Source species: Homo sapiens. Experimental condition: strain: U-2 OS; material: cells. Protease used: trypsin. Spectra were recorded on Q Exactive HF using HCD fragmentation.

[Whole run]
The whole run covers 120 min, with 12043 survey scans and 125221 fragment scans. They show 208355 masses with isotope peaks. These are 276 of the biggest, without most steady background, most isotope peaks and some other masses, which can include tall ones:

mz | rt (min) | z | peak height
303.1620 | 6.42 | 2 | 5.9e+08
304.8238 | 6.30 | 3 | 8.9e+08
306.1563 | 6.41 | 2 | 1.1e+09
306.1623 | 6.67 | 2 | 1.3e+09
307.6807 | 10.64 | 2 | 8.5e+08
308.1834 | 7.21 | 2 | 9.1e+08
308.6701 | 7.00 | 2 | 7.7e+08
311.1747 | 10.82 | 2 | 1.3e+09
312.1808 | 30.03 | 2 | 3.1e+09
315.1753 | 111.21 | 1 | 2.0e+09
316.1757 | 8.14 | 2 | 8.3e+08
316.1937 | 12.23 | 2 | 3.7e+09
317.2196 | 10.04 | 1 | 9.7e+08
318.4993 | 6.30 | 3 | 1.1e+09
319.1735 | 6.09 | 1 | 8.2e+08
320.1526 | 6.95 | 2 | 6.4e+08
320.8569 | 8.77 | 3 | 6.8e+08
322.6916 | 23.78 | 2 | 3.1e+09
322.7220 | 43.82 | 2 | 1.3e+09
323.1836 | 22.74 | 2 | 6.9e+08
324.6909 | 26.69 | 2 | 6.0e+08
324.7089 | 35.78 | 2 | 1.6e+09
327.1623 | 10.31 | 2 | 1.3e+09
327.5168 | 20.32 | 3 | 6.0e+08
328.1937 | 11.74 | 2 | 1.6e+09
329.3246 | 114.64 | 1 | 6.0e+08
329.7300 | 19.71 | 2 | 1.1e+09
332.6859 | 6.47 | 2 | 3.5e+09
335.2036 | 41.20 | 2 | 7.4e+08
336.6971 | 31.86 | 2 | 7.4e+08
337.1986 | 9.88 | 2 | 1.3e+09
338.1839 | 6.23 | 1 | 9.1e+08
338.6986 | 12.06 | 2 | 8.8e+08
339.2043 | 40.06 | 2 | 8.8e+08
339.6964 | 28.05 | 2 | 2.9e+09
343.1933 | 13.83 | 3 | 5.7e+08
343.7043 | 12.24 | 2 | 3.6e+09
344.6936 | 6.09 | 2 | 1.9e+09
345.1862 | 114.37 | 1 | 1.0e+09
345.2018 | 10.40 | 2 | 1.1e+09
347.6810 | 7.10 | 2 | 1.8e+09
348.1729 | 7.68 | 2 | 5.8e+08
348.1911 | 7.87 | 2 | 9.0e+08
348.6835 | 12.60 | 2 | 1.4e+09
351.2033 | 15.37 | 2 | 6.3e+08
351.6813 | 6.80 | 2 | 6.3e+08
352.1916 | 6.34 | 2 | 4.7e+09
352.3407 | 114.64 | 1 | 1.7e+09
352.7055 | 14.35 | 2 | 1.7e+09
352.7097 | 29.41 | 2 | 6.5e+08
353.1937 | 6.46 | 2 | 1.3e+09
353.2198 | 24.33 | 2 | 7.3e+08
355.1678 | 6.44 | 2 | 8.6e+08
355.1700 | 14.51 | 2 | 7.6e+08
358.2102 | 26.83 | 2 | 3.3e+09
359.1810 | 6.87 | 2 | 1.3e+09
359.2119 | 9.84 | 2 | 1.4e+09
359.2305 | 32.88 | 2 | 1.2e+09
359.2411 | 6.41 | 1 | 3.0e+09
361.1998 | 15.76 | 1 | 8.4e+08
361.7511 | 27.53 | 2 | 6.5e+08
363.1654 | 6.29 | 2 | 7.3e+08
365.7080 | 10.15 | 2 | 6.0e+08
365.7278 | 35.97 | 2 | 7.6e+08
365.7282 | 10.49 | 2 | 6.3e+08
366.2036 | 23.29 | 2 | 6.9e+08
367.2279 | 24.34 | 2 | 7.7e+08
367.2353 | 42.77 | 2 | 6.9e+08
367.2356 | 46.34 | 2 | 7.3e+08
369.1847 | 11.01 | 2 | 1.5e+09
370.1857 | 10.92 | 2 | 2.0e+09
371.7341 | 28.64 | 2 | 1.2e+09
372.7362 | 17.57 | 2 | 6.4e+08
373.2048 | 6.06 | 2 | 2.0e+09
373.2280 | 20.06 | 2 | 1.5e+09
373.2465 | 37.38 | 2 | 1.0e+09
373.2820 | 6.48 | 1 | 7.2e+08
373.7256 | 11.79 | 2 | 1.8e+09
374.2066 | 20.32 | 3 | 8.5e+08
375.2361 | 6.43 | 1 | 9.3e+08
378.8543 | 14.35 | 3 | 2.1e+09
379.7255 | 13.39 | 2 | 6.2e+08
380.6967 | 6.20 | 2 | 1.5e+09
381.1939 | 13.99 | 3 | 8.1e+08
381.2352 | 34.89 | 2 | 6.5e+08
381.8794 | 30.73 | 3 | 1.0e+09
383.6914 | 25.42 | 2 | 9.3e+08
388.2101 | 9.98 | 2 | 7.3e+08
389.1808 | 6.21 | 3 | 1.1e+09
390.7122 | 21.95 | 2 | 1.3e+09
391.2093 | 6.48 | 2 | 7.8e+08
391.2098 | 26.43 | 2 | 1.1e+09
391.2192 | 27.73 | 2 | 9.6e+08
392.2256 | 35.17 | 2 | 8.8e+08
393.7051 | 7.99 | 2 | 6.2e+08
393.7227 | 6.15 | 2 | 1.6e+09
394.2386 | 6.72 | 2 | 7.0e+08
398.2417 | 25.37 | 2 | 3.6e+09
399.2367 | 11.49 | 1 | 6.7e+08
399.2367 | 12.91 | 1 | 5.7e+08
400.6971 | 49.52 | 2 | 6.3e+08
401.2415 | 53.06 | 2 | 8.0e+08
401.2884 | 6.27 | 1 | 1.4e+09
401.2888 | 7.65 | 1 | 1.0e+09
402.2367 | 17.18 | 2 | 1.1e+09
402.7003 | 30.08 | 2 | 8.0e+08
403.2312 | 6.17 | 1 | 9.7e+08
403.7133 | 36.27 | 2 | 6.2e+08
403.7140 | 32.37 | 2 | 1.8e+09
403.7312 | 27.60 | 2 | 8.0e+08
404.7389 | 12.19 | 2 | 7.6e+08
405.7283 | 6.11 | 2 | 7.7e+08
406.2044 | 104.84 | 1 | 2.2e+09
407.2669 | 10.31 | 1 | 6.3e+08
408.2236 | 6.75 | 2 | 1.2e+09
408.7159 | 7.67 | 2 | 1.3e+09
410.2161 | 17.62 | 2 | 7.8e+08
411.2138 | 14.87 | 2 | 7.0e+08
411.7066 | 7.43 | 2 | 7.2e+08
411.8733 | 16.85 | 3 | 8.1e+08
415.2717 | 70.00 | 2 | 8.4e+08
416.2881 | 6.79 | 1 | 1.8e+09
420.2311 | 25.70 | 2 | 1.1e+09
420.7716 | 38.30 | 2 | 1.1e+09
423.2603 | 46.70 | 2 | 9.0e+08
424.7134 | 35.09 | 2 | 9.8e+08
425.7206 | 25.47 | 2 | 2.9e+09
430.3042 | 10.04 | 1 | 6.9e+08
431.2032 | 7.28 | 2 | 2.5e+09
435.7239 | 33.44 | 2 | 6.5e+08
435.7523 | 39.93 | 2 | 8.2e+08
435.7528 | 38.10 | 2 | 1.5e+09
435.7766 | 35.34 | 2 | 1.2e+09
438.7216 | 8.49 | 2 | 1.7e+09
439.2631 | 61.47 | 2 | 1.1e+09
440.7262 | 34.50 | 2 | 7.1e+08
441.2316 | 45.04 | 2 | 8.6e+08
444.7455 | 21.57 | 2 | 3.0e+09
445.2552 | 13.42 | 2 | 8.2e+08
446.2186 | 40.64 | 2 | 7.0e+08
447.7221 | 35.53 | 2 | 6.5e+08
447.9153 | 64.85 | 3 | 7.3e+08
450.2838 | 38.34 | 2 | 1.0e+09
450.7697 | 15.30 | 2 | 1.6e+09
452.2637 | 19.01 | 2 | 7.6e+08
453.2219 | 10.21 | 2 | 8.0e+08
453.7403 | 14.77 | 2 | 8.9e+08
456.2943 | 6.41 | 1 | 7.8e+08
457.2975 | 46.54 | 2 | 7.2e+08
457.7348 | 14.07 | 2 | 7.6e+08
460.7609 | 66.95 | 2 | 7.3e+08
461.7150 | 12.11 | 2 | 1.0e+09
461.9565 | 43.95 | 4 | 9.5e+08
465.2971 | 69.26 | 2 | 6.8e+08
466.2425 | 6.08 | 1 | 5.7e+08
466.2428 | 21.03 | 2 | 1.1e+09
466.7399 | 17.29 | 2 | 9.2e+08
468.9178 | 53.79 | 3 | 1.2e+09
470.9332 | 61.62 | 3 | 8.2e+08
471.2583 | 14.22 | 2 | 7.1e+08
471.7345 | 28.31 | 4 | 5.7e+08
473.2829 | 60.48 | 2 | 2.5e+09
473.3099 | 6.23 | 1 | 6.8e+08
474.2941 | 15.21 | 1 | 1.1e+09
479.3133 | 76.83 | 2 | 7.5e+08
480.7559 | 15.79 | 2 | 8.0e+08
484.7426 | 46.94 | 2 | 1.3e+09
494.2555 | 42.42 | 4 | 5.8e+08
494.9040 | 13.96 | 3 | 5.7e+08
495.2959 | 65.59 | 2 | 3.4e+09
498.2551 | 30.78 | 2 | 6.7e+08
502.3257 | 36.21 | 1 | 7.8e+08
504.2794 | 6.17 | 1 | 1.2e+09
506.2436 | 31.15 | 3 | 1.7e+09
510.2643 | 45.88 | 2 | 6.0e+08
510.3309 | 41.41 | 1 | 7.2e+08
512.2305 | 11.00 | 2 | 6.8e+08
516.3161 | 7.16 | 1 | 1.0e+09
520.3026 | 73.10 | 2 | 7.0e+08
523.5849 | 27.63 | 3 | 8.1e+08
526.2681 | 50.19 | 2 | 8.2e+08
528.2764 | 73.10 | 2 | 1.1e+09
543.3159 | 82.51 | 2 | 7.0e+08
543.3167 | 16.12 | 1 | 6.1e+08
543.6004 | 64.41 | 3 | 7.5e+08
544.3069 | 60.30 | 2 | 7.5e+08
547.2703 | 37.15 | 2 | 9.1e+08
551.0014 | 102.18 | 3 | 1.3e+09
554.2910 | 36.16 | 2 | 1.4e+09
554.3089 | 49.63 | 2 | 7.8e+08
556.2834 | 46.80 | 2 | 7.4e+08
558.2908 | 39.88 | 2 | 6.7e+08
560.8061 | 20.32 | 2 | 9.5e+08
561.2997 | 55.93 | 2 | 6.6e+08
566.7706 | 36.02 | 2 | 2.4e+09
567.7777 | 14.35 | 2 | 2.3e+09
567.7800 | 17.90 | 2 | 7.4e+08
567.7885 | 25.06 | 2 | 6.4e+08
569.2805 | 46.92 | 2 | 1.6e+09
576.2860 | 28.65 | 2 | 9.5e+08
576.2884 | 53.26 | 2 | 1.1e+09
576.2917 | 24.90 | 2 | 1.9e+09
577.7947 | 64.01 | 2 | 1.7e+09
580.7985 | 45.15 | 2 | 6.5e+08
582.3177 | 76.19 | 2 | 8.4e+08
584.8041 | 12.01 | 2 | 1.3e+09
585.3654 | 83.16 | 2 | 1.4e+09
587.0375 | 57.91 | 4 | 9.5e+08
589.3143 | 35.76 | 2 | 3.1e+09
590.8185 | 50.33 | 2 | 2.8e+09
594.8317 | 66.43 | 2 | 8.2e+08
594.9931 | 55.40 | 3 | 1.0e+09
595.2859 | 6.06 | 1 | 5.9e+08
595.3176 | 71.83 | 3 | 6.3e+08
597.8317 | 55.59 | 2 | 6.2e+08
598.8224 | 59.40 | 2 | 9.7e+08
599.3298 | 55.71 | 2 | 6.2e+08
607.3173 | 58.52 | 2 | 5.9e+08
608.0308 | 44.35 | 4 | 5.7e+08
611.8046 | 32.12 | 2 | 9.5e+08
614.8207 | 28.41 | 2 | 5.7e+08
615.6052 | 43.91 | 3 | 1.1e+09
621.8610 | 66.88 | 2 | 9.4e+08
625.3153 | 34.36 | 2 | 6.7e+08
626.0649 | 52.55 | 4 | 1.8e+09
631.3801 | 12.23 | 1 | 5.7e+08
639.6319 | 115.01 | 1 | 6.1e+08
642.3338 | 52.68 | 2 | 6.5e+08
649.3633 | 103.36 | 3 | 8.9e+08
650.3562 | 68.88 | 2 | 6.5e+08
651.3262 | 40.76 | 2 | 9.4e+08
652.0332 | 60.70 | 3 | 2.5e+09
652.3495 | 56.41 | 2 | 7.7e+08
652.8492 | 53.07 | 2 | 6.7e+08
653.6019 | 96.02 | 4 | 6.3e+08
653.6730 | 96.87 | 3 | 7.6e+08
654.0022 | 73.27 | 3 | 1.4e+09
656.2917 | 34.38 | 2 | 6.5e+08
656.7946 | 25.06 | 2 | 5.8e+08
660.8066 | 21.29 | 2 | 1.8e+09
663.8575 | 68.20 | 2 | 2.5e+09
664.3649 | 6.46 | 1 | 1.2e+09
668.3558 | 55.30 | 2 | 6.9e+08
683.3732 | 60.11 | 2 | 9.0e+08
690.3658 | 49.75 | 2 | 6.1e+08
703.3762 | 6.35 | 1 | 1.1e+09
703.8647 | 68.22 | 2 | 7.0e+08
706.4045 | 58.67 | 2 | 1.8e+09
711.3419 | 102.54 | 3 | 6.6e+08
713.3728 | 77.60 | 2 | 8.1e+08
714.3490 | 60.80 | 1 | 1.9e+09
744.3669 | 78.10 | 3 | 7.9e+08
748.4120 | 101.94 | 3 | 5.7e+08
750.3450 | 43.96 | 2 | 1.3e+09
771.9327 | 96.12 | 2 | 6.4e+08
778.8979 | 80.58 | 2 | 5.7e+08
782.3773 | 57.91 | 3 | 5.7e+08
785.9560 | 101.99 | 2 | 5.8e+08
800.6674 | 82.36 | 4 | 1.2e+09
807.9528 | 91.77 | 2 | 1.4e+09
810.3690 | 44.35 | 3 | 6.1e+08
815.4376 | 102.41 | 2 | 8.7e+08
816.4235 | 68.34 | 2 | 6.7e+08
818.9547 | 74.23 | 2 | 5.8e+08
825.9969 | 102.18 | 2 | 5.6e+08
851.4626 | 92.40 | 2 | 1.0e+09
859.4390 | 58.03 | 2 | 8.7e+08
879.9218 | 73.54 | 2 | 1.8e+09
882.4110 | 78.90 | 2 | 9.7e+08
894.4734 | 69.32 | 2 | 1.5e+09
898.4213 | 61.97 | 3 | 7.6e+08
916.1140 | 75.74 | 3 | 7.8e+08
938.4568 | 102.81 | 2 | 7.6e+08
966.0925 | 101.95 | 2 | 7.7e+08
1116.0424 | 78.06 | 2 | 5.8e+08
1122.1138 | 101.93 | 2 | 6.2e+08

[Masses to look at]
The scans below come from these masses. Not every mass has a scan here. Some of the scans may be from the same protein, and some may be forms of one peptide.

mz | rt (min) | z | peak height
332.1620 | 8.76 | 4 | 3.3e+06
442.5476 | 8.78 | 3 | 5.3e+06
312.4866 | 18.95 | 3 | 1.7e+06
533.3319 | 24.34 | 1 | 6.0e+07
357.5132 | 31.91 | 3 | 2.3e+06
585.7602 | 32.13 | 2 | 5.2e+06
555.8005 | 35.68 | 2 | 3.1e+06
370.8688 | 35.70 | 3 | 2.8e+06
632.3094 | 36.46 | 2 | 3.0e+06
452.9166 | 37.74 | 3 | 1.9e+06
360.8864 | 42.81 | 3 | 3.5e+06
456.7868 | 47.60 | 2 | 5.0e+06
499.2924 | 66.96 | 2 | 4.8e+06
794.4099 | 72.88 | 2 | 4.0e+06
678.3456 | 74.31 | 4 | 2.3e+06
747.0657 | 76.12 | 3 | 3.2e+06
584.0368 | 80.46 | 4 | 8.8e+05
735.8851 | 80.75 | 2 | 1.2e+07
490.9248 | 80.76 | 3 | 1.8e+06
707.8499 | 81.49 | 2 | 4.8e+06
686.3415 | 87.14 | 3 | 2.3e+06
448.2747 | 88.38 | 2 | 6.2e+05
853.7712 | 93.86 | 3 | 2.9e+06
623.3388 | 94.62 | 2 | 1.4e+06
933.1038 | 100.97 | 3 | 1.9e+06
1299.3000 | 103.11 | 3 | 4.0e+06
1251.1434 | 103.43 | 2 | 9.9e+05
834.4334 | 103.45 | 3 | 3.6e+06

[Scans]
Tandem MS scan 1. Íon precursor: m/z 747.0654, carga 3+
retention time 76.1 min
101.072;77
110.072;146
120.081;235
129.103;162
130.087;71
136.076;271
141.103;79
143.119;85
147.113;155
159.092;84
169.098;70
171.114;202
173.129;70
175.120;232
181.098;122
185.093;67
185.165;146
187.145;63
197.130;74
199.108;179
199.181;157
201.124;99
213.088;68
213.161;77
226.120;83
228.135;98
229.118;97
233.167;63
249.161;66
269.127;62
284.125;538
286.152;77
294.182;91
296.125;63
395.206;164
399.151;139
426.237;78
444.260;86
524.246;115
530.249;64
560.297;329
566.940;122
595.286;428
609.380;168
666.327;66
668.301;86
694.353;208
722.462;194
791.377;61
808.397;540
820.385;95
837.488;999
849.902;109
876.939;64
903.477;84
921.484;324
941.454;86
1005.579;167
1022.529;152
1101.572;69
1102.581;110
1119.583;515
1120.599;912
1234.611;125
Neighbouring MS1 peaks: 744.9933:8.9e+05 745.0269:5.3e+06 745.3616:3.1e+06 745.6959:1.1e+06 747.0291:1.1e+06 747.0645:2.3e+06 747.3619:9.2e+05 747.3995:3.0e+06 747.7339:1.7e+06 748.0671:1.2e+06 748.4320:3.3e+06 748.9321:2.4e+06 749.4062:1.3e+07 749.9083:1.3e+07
Putative IDs: {"ERPIILDPADPTLNVAEGYR": "confident, 99%"}
Fragment assignments:
Imm-Y	136.076
internal PA-CO	141.103
internal VA-CO	143.119
internal PA	169.098
internal VA	171.114
y1	175.120
internal PT-H2O	181.098
internal DP-CO	185.093
internal PT	199.108
internal LD-CO	201.124
internal DP	213.088
internal LN	228.135
internal LD	229.118
b2-NH3	269.127
internal DPA	284.125
b2	286.152
y3	395.206
internal DPAD	399.151
internal PTLN	426.237
y4	524.246
y10²⁺	560.297
y5	595.286
b5	609.380
y6	694.353
b6	722.462
y7-NH3	791.377
y7	808.397
b7	837.488
y8-H2O	903.477
y8	921.484
b9	1005.579
y9	1022.529
y10-H2O	1101.572
y10	1119.583
b10	1120.599
y11	1234.611

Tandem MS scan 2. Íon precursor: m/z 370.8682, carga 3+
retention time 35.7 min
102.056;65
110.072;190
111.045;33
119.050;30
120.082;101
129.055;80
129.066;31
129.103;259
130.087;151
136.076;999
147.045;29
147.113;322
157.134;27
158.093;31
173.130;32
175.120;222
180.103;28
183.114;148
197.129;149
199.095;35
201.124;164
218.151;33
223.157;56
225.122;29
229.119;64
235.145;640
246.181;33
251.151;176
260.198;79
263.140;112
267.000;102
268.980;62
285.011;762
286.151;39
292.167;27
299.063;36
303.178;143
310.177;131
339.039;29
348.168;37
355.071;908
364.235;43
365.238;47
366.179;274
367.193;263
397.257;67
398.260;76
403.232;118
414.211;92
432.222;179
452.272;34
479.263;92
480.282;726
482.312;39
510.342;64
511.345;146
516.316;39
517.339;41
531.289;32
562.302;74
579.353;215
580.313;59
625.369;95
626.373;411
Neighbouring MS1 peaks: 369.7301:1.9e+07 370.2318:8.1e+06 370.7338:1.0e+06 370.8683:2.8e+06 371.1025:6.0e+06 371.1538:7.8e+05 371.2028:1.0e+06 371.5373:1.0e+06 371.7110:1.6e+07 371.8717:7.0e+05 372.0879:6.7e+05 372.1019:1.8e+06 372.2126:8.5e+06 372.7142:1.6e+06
Putative IDs: {"DIHLTVEQR": "confident, 99%"}
Fragment assignments:
Imm-E	102.056
Imm-H	110.072
y1-NH3	158.093
y1	175.120
a2	201.124
b2	229.119
y2-NH3	286.151
y2	303.178
b3-H2O	348.168
b3	366.179
y3-H2O	414.211
y3	432.222
b4	479.263
y4	531.289
b5-H2O	562.302
b5	580.313

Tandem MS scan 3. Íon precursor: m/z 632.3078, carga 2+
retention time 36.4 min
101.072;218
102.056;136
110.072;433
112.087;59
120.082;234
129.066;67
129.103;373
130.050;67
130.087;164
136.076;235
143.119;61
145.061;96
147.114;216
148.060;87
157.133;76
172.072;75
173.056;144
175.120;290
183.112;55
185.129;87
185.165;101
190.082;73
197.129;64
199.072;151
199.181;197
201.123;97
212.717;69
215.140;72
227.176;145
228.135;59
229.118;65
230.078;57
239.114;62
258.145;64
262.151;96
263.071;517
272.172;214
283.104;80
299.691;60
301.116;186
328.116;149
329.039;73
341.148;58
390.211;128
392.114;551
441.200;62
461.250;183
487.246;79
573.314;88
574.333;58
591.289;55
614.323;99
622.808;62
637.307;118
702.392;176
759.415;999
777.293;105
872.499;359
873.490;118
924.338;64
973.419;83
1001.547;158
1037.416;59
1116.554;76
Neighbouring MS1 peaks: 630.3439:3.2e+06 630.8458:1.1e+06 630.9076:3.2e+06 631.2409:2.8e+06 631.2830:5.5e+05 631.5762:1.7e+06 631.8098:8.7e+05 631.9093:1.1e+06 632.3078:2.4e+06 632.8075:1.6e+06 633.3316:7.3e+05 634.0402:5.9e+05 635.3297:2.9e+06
Putative IDs: {"M[+15.9949]DELGAGIAQSR": "confident, 99%"}
Fragment assignments:
Imm-Q	101.072
Imm-E	102.056
Imm-R-NH3	112.087
y1	175.120
b2-CH4SO	199.072
y2	262.151
b2	263.071
b3-CH4SO	328.116
y3	390.211
b3	392.114
b4-CH4SO	441.200
y4	461.250
y5	574.333
y6-NH3	614.323
y7	702.392
y8	759.415
y9	872.499
y10	1001.547

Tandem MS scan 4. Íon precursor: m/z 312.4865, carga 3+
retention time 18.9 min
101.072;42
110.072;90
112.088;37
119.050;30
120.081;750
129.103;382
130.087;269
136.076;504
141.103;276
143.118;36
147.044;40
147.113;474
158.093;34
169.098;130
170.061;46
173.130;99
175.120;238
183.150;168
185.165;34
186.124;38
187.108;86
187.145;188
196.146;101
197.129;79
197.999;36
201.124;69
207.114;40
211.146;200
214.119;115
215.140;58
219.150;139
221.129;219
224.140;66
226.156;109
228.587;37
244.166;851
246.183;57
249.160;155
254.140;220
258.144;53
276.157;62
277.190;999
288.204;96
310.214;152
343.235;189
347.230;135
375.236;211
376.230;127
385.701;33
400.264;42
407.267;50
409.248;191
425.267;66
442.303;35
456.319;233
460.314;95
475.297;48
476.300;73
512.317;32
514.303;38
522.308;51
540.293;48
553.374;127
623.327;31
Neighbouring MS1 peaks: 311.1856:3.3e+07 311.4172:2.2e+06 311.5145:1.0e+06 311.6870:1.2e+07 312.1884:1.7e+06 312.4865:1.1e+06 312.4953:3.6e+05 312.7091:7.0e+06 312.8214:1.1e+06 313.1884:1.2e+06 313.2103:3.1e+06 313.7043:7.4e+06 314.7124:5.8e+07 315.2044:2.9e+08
Putative IDs: {"TFM[+15.9949]DHLR": "leaning, 70%"}
Fragment assignments:
Imm-H	110.072
Imm-R-NH3	112.088
Imm-F	120.081
y1-NH3	158.093
y1	175.120
a2	221.129
y2	288.204
y3	425.267
y4	540.293
y5-CH4SO	623.327

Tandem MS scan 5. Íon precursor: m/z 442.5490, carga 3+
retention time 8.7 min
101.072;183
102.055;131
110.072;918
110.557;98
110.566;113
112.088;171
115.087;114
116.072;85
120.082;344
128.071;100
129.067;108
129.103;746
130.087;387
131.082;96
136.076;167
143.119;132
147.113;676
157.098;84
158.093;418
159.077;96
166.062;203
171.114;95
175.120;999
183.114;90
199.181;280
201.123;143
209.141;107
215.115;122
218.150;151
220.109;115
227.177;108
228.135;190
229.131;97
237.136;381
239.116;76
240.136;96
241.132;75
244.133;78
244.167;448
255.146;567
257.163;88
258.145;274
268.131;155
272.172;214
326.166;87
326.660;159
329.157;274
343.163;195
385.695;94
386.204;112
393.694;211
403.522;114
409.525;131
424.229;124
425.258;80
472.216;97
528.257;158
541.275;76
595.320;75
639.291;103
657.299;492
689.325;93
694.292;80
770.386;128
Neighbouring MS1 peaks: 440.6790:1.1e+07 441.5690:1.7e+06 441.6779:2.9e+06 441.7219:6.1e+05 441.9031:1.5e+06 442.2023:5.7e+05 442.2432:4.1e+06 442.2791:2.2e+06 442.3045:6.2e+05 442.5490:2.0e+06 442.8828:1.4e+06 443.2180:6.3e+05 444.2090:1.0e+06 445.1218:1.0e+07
Putative IDs: {"VHTGFDQHEQK": "fairly confident, 90%"}
Fragment assignments:
Imm-Q	101.072
Imm-E	102.055
Imm-H	110.072
Imm-F	120.082
y1-H2O	129.103
y1-NH3	130.087
y1	147.113
a2	209.141
b2	237.136
y2-H2O	257.163
y2-NH3	258.145
y5-H2O²⁺	326.166
y5-NH3²⁺	326.660
b6²⁺	329.157
y3-H2O	386.204
y10³⁺	409.525
y4	541.275
b6-H2O	639.291
b6	657.299

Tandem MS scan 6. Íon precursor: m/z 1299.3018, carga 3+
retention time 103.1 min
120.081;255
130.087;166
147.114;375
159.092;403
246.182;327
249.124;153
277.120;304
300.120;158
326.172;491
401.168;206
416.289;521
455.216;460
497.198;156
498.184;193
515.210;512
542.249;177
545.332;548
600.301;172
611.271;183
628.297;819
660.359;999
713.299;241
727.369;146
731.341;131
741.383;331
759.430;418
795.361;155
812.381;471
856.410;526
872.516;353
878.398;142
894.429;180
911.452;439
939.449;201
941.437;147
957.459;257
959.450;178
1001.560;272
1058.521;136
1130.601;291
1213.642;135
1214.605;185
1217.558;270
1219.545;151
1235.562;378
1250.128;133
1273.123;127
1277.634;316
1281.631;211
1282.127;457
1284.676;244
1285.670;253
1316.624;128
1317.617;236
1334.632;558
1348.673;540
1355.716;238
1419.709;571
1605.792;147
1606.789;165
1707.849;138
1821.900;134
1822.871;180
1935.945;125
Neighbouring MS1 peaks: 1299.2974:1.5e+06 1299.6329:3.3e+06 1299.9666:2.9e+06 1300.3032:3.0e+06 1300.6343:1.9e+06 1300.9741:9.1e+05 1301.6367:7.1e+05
Putative IDs: {"EFFPLDESGNVVPSDTNILDTWAAM[+15.9949]EELVDEGLVK": "confident, 99%"}
Fragment assignments:
Imm-F	120.081
y1-NH3	130.087
y1	147.114
Imm-W	159.092
y2	246.182
a2	249.124
b2	277.120
internal PSD	300.120
internal PLD	326.172
internal PSDT	401.168
y4	416.289
internal PLDE	455.216
internal PSDTN	515.210
internal PLDES	542.249
y5	545.332
internal PSDTNI	628.297
y6	660.359
b6-H2O	731.341
y7	759.430
y8	872.516
b7	878.398
y9	1001.560
y10	1130.601
y11-CH4SO	1213.642
b11-H2O	1217.558
b11	1235.562
y11	1277.634
y23²⁺	1281.631
y23²⁺ M+1	1282.127
y12-CH4SO	1284.676
y12-CH4SO M+1	1285.670
b12-H2O	1316.624
b12-NH3	1317.617
b12	1334.632
y12	1348.673
y13-CH4SO	1355.716
y13	1419.709
y14	1605.792
y14 M+1	1606.789

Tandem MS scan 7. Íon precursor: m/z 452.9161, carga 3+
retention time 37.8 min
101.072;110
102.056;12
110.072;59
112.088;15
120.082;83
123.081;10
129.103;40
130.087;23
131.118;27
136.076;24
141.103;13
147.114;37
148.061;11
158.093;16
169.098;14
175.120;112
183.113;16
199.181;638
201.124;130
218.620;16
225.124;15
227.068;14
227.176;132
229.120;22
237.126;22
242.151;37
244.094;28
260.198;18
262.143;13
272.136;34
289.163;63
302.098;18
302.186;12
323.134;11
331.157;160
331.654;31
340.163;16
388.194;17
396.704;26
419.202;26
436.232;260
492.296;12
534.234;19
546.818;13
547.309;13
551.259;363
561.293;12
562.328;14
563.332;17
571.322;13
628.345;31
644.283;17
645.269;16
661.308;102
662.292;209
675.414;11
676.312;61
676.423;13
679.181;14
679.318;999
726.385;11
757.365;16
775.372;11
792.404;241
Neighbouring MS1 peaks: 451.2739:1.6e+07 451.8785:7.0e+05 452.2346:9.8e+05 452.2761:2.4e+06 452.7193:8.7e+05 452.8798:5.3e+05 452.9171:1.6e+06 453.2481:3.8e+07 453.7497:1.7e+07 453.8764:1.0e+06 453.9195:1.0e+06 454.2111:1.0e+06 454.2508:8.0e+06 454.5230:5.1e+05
Putative IDs: {"TYRPLN[+0.9840]DVHIK": "tentative, 60%"}
Fragment assignments:
Imm-H	110.072
Imm-R-NH3	112.088
y1-H2O	129.103
y1-NH3	130.087
Imm-Y	136.076
y1	147.114
a2	237.126
y2	260.198
y9²⁺	546.818
y10²⁺	628.345
y6	726.385

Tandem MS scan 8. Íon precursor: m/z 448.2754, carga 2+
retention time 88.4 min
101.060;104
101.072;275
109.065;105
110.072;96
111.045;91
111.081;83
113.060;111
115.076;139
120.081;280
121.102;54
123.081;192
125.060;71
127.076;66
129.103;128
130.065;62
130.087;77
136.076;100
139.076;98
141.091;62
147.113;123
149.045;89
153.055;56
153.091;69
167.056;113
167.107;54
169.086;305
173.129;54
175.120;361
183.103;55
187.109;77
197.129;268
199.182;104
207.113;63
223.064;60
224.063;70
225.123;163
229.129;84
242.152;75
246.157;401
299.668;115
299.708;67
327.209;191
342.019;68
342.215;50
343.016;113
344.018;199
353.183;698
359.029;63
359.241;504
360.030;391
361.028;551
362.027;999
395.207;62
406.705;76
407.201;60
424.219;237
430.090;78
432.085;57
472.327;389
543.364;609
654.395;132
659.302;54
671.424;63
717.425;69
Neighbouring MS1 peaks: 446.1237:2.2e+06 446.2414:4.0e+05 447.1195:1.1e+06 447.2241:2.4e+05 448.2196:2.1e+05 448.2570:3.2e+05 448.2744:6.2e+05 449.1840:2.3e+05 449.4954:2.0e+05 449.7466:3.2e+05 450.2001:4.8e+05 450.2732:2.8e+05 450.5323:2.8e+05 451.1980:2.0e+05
Putative IDs: {"[-17.0265]-QLQALLAR": "confident, 99%"}
Fragment assignments:
Imm-Q	101.072
y1	175.120
a2	197.129
b2-H2O	207.113
b2	225.123
y2-NH3	229.129
y2	246.157
y3-NH3	342.215
b3	353.183
y3	359.241
b4	424.219
y4	472.327
y5	543.364
y6-NH3	654.395
y6	671.424

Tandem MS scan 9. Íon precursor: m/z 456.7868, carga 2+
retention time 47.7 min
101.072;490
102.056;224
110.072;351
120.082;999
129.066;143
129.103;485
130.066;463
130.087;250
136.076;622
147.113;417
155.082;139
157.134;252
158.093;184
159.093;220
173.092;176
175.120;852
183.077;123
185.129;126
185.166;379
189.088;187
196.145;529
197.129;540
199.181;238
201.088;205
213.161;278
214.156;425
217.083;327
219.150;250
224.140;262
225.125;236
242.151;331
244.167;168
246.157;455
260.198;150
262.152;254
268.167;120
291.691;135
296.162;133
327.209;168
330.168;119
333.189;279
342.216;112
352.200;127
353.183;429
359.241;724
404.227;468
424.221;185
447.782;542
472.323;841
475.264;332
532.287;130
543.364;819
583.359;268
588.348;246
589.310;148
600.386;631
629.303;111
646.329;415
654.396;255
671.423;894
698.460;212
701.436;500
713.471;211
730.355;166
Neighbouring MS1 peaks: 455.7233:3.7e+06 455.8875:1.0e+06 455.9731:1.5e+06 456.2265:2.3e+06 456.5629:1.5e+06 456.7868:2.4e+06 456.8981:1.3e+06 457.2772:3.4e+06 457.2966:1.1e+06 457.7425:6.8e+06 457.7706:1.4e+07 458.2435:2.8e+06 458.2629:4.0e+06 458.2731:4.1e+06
Compared with scan 8, this peptide measures about 17.02 Da heavier. The peaks in common include scan 8's y1, y2, y3, y4, y5 and y6. Shifted by that mass: scan 8's b2 to 242.151.
Putative IDs: {"QLQALLAR": "confident, 99%"}
Fragment assignments:
a1	101.072
y1-NH3	158.093
y1	175.120
a2	214.156
b2-H2O	224.140
b2-NH3	225.125
b2	242.151
y2	246.157
a3	342.216
b3-H2O	352.200
b3-NH3	353.183
y3	359.241
b4-NH3	424.221
precursor-H2O²⁺	447.782
y4	472.323
y5	543.364
y6-NH3	654.396
y6	671.423
Likely interfering peptide: VFTSWTGGGAAASR (3+), giving y2 262.152, y3 333.189, y4 404.227, y5 475.264, y6 532.287, y7 589.310, y8 646.329

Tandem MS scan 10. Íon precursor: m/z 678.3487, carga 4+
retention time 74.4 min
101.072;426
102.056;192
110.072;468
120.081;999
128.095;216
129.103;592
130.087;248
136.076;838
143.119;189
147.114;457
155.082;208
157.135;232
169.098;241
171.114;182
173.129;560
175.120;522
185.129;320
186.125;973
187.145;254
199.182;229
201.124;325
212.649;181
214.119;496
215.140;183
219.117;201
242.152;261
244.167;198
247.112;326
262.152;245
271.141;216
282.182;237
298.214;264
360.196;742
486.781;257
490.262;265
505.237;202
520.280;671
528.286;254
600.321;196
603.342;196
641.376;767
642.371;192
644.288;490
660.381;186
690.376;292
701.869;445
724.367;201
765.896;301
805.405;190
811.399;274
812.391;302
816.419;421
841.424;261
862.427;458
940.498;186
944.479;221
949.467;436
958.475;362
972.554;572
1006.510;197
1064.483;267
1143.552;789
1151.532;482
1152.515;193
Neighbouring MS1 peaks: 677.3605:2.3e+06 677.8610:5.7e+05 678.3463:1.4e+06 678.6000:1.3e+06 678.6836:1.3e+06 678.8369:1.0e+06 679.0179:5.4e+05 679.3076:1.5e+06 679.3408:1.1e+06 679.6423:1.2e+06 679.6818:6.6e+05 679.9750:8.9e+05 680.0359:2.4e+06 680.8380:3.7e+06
Putative IDs: {"[+42.0106]-M[+15.9949]FHGIPATPGIGAPGNKPELYEEVK": "fairly confident, 90%"}
Fragment assignments:
Imm-E	102.056
Imm-H	110.072
Imm-F	120.081
y1-H2O	129.103
y1-NH3	130.087
Imm-Y	136.076
y1	147.114
internal IGA	242.152
internal IPA	282.182
b5	644.288
y12²⁺	701.869
y14²⁺	765.896
b7	812.391
y8	1006.510

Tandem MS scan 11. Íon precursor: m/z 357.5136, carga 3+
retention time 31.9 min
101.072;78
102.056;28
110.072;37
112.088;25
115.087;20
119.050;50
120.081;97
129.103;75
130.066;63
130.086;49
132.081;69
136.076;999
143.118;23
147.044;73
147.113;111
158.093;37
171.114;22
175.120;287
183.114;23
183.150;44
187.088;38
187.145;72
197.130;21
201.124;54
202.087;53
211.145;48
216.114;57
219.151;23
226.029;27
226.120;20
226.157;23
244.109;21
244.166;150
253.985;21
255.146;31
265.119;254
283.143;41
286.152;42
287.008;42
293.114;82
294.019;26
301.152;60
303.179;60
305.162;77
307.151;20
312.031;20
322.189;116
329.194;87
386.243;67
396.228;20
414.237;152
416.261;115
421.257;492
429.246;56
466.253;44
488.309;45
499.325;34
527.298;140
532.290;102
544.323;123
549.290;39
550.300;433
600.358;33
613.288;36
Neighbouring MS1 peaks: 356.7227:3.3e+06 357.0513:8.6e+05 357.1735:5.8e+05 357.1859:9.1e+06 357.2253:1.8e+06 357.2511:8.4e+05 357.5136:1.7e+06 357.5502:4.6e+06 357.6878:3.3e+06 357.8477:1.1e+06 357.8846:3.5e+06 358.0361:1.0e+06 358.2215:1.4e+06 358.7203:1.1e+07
Putative IDs: {"GWTLM[+15.9949]HPGR": "fairly confident, 90%"}
Fragment assignments:
Imm-H	110.072
Imm-R-NH3	112.088
y1-NH3	158.093
y1	175.120
a2	216.114
b2	244.109
y5²⁺	307.151
y3	329.194
y4	466.253
y5-CH4SO	549.290
y5	613.288

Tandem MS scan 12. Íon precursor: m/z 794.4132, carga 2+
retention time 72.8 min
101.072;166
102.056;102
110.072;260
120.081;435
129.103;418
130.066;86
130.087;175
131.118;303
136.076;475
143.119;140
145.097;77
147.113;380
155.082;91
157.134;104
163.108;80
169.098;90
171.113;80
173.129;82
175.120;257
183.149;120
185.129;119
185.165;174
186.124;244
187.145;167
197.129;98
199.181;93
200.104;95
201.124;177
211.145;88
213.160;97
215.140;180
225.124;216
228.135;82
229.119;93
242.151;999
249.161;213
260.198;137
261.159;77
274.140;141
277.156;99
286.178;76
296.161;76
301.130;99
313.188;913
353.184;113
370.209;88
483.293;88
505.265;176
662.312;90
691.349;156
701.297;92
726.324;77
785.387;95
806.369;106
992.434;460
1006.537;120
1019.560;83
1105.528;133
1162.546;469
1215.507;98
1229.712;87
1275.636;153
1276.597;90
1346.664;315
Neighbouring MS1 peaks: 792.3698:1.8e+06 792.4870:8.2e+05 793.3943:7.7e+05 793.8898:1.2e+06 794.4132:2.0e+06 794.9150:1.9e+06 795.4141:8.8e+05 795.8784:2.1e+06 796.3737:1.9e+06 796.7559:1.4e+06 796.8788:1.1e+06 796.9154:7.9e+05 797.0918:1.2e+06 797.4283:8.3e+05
Putative IDs: unidentified

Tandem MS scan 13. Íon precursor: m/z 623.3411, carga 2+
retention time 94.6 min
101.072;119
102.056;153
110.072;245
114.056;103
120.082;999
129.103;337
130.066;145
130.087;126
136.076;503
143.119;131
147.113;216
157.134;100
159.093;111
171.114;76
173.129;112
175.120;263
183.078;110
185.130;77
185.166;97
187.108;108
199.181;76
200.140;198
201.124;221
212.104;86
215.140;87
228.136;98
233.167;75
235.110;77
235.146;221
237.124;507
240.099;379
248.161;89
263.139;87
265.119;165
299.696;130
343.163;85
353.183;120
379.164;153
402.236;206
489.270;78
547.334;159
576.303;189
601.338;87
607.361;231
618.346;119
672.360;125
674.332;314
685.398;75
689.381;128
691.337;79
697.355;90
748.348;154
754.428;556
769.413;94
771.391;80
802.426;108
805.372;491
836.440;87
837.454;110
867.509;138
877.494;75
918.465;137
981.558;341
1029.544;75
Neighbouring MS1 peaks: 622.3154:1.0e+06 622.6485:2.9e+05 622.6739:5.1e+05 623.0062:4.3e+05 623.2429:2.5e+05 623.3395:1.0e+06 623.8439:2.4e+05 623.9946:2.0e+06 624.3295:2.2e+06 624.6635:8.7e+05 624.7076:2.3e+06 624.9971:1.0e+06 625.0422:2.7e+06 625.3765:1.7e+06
Putative IDs: {"TYNIFAITFR": "confident, 99%"}
Fragment assignments:
Imm-F	120.082
Imm-Y	136.076
y1	175.120
a2	237.124
b2	265.119
b3	379.164
y5	607.361
y6	754.428
y7	867.509
y8	981.558

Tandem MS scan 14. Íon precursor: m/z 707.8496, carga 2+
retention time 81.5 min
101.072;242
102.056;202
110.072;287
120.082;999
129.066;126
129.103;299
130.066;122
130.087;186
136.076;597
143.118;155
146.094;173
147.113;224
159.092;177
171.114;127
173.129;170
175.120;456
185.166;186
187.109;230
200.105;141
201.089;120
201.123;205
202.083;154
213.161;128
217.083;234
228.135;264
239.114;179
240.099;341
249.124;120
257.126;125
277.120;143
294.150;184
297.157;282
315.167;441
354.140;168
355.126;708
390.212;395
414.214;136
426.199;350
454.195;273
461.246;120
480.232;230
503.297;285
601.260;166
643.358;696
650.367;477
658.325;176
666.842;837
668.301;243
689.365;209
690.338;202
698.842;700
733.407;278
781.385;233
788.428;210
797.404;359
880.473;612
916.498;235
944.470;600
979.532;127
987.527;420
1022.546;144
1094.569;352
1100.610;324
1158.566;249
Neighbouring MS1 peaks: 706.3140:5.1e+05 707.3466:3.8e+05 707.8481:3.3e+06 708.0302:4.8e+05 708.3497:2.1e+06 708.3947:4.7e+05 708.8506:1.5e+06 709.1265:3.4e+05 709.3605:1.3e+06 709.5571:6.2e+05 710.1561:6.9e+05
Putative IDs: {"QQDVFM[+15.9949]FLTNR": "confident, 99%"}
Fragment assignments:
a1	101.072
Imm-F	120.082
y1	175.120
b2-H2O	239.114
b2-NH3	240.099
b2	257.126
b3-H2O	354.140
b3-NH3	355.126
y3	390.212
b4-NH3	454.195
y4	503.297
b5-NH3	601.260
y5	650.367
precursor-H2O²⁺	698.842
y6-CH4SO	733.407
y6	797.404
y7-CH4SO	880.473
y7	944.470
y9-CH4SO	1094.569
y9	1158.566
Likely interfering peptide: NSILAQVLDQSAR (2+), giving b2 202.083, b3 315.167, y4 461.246, y6 689.365, y7 788.428, y9 987.527, y10 1100.610

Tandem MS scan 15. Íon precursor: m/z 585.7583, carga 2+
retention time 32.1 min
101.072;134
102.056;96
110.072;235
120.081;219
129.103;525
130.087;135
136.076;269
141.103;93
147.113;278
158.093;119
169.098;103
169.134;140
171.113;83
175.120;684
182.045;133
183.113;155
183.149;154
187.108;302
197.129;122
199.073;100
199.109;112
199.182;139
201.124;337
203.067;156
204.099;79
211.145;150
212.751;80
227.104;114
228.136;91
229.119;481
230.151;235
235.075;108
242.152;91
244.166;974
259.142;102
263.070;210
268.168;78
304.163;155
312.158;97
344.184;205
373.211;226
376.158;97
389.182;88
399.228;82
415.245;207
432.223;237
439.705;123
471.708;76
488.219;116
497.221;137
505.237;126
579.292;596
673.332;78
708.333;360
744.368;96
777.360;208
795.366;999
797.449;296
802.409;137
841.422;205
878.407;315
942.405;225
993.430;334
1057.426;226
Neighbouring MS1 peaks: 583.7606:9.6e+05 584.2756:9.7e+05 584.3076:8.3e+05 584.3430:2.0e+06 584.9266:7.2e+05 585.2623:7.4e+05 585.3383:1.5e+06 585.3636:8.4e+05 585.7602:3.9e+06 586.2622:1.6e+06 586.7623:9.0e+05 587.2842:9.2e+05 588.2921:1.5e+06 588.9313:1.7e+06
Putative IDs: {"LDM[+15.9949]SEFQER": "confident, 99%"}
Fragment assignments:
Imm-Q	101.072
Imm-E	102.056
Imm-F	120.081
y1-NH3	158.093
y1	175.120
a2	201.124
b2	229.119
y2	304.163
b3-CH4SO	312.158
b3	376.158
y6-H2O²⁺	389.182
y3	432.223
y7-CH4SO²⁺	439.705
y7²⁺	471.708
y4	579.292
y5	708.333
y6-H2O	777.360
y6	795.366
y7-CH4SO	878.407
y7	942.405
y8-CH4SO	993.430
y8	1057.426

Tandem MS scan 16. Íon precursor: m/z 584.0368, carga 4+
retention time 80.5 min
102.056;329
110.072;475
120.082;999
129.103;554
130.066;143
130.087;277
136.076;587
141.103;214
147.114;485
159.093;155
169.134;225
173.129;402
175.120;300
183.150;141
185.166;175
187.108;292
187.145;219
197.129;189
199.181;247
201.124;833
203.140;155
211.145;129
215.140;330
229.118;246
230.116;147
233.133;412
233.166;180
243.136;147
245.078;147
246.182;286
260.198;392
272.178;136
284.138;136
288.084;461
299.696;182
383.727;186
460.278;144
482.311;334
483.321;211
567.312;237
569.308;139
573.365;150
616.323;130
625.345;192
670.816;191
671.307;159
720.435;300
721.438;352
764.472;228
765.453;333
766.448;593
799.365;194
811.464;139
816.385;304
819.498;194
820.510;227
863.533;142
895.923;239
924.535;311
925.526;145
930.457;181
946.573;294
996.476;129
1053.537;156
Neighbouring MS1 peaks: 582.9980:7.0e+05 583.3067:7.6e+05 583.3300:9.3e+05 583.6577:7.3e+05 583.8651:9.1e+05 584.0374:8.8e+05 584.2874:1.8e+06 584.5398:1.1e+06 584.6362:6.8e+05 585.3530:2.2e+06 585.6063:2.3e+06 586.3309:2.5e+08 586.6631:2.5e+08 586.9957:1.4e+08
Putative IDs: {"M[+15.9949]LDVLEYIHENEYVHGDIK": "tentative, 60%"}
Fragment assignments:
Imm-E	102.056
Imm-H	110.072
y1-H2O	129.103
y1-NH3	130.087
Imm-Y	136.076
y1	147.114
b2-CH4SO	197.129
a2	233.133
y2	260.198
y5	569.308
y11²⁺	670.816

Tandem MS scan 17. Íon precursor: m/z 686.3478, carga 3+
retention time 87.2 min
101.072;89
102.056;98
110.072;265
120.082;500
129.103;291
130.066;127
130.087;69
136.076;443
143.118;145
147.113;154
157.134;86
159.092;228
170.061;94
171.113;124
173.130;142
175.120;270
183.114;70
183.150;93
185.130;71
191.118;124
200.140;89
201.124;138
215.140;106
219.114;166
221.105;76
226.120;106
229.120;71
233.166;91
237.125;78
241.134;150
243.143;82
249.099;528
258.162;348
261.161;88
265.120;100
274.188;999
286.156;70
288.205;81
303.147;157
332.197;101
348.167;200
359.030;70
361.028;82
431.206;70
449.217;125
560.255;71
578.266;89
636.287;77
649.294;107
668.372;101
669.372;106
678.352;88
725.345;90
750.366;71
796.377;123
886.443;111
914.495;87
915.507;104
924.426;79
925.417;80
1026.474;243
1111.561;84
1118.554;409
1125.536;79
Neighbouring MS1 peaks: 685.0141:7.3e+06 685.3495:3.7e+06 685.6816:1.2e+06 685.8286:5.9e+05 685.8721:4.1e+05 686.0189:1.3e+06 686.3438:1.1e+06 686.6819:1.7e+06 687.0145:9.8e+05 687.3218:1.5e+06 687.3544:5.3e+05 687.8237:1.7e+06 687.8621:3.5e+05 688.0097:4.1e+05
Putative IDs: {"WVTYFNKPDIDAW[+3.9949]ELR": "tentative, 40%"}
Fragment assignments:
Imm-E	102.056
Imm-F	120.082
Imm-Y	136.076
Imm-W	159.092
y1	175.120
a2	258.162
b2	286.156
y2	288.205
y5	678.352
y14²⁺	886.443
y9	1118.554

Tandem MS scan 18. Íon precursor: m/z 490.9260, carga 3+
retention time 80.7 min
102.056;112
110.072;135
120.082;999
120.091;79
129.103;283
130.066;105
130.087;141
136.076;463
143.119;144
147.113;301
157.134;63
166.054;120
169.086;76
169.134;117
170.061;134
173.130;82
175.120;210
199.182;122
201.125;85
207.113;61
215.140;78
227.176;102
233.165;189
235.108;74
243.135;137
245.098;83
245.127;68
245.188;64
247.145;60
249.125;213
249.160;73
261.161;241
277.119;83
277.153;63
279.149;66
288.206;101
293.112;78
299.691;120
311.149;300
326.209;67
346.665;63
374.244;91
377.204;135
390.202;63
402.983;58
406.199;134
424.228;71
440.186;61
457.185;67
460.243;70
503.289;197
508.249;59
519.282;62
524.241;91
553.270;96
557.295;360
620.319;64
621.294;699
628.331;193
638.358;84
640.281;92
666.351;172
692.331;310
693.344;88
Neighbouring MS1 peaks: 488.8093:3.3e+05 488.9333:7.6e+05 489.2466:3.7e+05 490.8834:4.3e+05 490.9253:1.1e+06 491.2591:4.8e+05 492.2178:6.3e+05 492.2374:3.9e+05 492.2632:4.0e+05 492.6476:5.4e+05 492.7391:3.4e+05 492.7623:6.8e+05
Putative IDs: {"FLLEYIAPM[+15.9949]TEK": "confident, 99%"}
Fragment assignments:
Imm-E	102.056
Imm-F	120.082
y1-H2O	129.103
y2-NH3²⁺	130.066
y1-NH3	130.087
Imm-Y	136.076
y1	147.113
internal LL-CO	199.182
internal LE-CO	215.140
internal LL	227.176
a2	233.165
internal LE	243.135
internal PM[+15.9949]	245.098
internal YI-CO	249.160
b2	261.161
internal YI	277.153
y5-CH4SO²⁺	279.149
internal EY	293.112
y5²⁺	311.149
y6²⁺	346.665
b3	374.244
y3	377.204
internal LEY	406.199
y4-CH4SO	460.243
b4	503.289
internal LLEY	519.282
y4	524.241
y5-CH4SO	557.295
y5	621.294
y6-CH4SO	628.331
a5	638.358
b5	666.351
y6	692.331

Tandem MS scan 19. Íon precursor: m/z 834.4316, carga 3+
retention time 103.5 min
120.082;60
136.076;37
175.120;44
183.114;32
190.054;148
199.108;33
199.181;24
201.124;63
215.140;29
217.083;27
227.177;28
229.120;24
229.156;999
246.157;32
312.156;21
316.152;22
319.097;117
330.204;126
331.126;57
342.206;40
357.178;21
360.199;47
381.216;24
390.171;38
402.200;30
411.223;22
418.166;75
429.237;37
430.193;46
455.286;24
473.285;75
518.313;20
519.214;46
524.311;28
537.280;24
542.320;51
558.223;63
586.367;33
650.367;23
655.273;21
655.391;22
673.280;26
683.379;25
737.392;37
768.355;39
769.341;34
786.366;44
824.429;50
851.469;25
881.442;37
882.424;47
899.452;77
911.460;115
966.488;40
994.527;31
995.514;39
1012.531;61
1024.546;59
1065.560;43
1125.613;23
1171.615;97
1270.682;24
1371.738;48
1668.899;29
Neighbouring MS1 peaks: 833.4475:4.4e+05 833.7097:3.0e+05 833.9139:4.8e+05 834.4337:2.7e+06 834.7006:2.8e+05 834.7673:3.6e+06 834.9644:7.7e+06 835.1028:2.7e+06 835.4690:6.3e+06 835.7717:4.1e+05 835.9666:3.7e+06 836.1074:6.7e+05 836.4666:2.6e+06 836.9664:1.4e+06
Putative IDs: {"[+42.0106]-M[+15.9949]EVTGVSAPTVTVFISSSLNTFR": "confident, 99%"}
Fragment assignments:
Imm-F	120.082
y1	175.120
b1	190.054
b2	319.097
internal SAPT	357.178
y6-H2O²⁺	360.199
a3	390.171
internal SSLN	402.200
b3	418.166
b4	519.214
y4	537.280
b5-H2O	558.223
y5	650.367
y6	737.392
y7	824.429
y8	911.460
y9	1024.546
y10	1171.615
y11	1270.682
y12	1371.738
y15	1668.899

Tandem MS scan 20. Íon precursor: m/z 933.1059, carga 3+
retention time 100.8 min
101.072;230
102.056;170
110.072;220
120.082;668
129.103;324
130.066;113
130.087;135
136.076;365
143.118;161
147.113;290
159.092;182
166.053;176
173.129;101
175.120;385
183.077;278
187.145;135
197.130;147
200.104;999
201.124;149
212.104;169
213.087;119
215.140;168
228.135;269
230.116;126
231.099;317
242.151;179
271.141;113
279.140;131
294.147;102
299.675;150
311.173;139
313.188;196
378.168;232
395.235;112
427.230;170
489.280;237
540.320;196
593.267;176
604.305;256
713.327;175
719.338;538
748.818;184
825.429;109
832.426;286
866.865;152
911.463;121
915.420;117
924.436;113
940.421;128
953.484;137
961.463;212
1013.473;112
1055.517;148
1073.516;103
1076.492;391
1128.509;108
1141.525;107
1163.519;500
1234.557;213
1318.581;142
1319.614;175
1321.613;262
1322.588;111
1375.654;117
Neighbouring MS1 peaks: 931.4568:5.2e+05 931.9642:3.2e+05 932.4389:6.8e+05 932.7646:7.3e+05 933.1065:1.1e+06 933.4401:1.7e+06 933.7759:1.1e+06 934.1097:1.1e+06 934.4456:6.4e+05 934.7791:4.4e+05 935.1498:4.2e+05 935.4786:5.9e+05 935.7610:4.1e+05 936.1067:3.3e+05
Putative IDs: {"QTVSQWLQTLSGM[+15.9949]SASDELDDSQVR": "fairly confident, 90%"}
Fragment assignments:
a1	101.072
Imm-E	102.056
Imm-W	159.092
y1	175.120
b2-H2O	212.104
b2-NH3	213.087
b2	230.116
y5-NH3²⁺	294.147
b3-H2O	311.173
y4	489.280
y5	604.305
b6-NH3	713.327
y6	719.338
b7-H2O	825.429
y7	832.426
b8-H2O	953.484
y8	961.463
b9-NH3	1055.517
y9	1076.492
y10	1163.519
y11	1234.557
y12	1321.613

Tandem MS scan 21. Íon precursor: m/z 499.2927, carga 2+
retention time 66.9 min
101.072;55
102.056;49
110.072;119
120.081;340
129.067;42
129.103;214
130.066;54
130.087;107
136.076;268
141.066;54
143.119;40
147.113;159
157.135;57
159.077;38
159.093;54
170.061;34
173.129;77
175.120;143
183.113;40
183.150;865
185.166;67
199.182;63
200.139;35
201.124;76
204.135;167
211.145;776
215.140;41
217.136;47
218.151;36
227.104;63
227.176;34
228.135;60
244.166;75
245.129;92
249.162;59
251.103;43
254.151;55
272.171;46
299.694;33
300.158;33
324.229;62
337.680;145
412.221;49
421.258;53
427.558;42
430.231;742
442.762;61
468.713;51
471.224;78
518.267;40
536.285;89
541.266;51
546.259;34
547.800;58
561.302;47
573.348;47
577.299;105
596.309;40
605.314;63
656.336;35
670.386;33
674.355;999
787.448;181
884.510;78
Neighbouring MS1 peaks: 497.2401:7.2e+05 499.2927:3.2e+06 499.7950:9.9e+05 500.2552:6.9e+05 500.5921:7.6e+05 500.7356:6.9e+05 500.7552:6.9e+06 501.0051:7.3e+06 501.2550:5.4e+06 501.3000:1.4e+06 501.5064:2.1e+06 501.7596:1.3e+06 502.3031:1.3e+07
Putative IDs: {"LPIPFPEGK": "confident, 99%"}
Fragment assignments:
Imm-E	102.056
Imm-F	120.081
y1-H2O	129.103
y1-NH3	130.087
y1	147.113
a2	183.150
y2	204.135
b2	211.145
internal PF-CO	217.136
internal PE	227.104
internal PF	245.129
b3	324.229
y6²⁺	337.680
y4-H2O	412.221
y4	430.231
internal PFPE	471.224
y5	577.299
y6-H2O	656.336
y6	674.355

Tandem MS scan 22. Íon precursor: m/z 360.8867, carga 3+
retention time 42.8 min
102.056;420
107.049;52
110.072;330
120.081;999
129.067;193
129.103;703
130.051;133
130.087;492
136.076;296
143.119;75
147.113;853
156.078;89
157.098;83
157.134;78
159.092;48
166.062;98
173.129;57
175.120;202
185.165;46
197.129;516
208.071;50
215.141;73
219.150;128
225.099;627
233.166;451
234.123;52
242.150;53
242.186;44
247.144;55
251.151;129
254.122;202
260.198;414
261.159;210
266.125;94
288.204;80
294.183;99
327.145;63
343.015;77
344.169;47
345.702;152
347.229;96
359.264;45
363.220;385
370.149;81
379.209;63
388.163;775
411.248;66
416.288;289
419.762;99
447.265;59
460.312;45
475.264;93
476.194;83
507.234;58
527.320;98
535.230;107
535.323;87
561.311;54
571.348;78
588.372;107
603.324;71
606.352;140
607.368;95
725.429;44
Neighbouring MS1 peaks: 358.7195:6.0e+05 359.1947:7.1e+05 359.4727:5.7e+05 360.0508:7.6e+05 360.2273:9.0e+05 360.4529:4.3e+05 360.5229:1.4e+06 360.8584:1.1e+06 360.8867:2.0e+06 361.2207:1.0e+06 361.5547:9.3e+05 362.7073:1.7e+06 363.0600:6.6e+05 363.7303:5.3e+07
Putative IDs: {"EIIHQLSIK": "confident, 99%"}
Fragment assignments:
a1	102.056
Imm-H	110.072
y1-H2O	129.103
y1-NH3	130.087
y1	147.113
a2	215.141
y2-H2O	242.186
b4²⁺	247.144
y2	260.198
y3	347.229
y6²⁺	363.220
internal IHQ	379.209
y7-NH3²⁺	411.248
y7²⁺	419.762
y4	460.312
b4-H2O	475.264
y5-NH3	571.348
y5	588.372
b5-H2O	603.324
y6	725.429

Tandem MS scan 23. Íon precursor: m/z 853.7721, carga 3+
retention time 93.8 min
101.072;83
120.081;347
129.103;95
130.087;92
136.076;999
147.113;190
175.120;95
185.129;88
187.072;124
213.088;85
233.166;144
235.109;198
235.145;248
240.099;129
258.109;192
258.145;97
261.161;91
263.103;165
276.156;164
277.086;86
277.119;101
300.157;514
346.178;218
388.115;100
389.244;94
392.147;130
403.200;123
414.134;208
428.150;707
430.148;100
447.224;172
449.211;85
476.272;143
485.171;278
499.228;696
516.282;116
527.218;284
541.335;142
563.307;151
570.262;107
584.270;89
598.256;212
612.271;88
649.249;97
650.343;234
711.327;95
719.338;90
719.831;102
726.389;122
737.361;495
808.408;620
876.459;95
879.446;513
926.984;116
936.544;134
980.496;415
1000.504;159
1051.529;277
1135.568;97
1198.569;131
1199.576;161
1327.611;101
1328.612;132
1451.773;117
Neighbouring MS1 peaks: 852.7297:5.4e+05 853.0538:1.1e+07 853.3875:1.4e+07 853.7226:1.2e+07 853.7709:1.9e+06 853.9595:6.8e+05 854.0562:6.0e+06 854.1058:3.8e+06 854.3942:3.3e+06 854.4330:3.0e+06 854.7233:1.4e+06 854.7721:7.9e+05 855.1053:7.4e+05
Putative IDs: {"DAIFIM[+15.9949]TSNVASDEIAQHALQLR": "fairly confident, 90%"}
Fragment assignments:
Imm-Q	101.072
Imm-F	120.081
y1	175.120
b2	187.072
b3	300.157
b4	447.224
y13²⁺	726.389
y16²⁺	876.459
y17²⁺	926.984
y8	936.544
y18²⁺	1000.504
y13	1451.773

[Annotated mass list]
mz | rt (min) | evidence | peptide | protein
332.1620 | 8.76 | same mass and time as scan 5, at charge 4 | VHTGFDQHEQK | PAK4
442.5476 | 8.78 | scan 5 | VHTGFDQHEQK | PAK4
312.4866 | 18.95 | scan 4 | TFM[+15.9949]DHLR (uncertain) | UBR2, if the peptide is right
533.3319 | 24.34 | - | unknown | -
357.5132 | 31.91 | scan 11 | GWTLM[+15.9949]HPGR | PLOD1
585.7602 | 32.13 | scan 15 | LDM[+15.9949]SEFQER | CLPB
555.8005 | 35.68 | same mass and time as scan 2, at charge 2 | DIHLTVEQR | OASL
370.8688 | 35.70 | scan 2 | DIHLTVEQR | OASL
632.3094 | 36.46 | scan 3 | M[+15.9949]DELGAGIAQSR | TRIM47
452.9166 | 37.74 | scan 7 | TYRPLN[+0.9840]DVHIK (uncertain) | PPIL3, if the peptide is right
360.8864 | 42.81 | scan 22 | EIIHQLSIK | UBR2
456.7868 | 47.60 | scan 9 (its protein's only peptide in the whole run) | QLQALLAR | SYNPO (rests on one peptide)
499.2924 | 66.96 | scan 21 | LPIPFPEGK | VRK2
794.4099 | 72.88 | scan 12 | unknown | -
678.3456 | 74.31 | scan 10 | [+42.0106]-M[+15.9949]FHGIPATPGIGAPGNKPELYEEVK | VPS28
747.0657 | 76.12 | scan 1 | ERPIILDPADPTLNVAEGYR | OASL
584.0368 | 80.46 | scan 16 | M[+15.9949]LDVLEYIHENEYVHGDIK (uncertain) | VRK2, if the peptide is right
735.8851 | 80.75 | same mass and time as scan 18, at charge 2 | FLLEYIAPM[+15.9949]TEK | PLOD1
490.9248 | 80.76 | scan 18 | FLLEYIAPM[+15.9949]TEK | PLOD1
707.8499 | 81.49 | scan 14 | QQDVFM[+15.9949]FLTNR | PLOD1
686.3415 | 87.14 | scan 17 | WVTYFNKPDIDAW[+3.9949]ELR (only a guess) | COX5A, if the peptide is right
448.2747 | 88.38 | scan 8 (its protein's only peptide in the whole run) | [-17.0265]-QLQALLAR | SYNPO (rests on one peptide)
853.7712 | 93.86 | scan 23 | DAIFIM[+15.9949]TSNVASDEIAQHALQLR | CLPB
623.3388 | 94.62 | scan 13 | TYNIFAITFR | UBR2
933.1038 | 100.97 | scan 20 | QTVSQWLQTLSGM[+15.9949]SASDELDDSQVR | VPS28
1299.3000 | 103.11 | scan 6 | EFFPLDESGNVVPSDTNILDTWAAM[+15.9949]EELVDEGLVK | AKR1B1
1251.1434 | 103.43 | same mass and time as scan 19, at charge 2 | [+42.0106]-M[+15.9949]EVTGVSAPTVTVFISSSLNTFR | TBCB
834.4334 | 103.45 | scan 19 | [+42.0106]-M[+15.9949]EVTGVSAPTVTVFISSSLNTFR | TBCB

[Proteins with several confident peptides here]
- Scans 1 and 2: 2 peptides of 2'-5'-oligoadenylate synthase-like protein (OASL, Q15646). These scans cover residues 299-318 and 353-361 of its 514 residues.
- Scans 10 and 20: 2 peptides of Vacuolar protein sorting-associated protein 28 homolog (VPS28, Q9UK41). These scans cover residues 1-25 and 178-202 of its 221 residues.
- Scans 11, 14 and 18: 3 peptides of Procollagen-lysine,2-oxoglutarate 5-dioxygenase 1 (PLOD1, Q02809). These scans cover residues 489-499, 615-626 and 695-703 of its 727 residues.
- Scans 13 and 22: 2 peptides of E3 ubiquitin-protein ligase UBR2 (UBR2, Q8IWV8). These scans cover residues 191-200 and 781-789 of its 1755 residues. Scan 4 may belong here too.
- Scans 15 and 23: 2 peptides of Mitochondrial disaggregase (CLPB, Q9H078). These scans cover residues 409-417 and 488-510 of its 707 residues.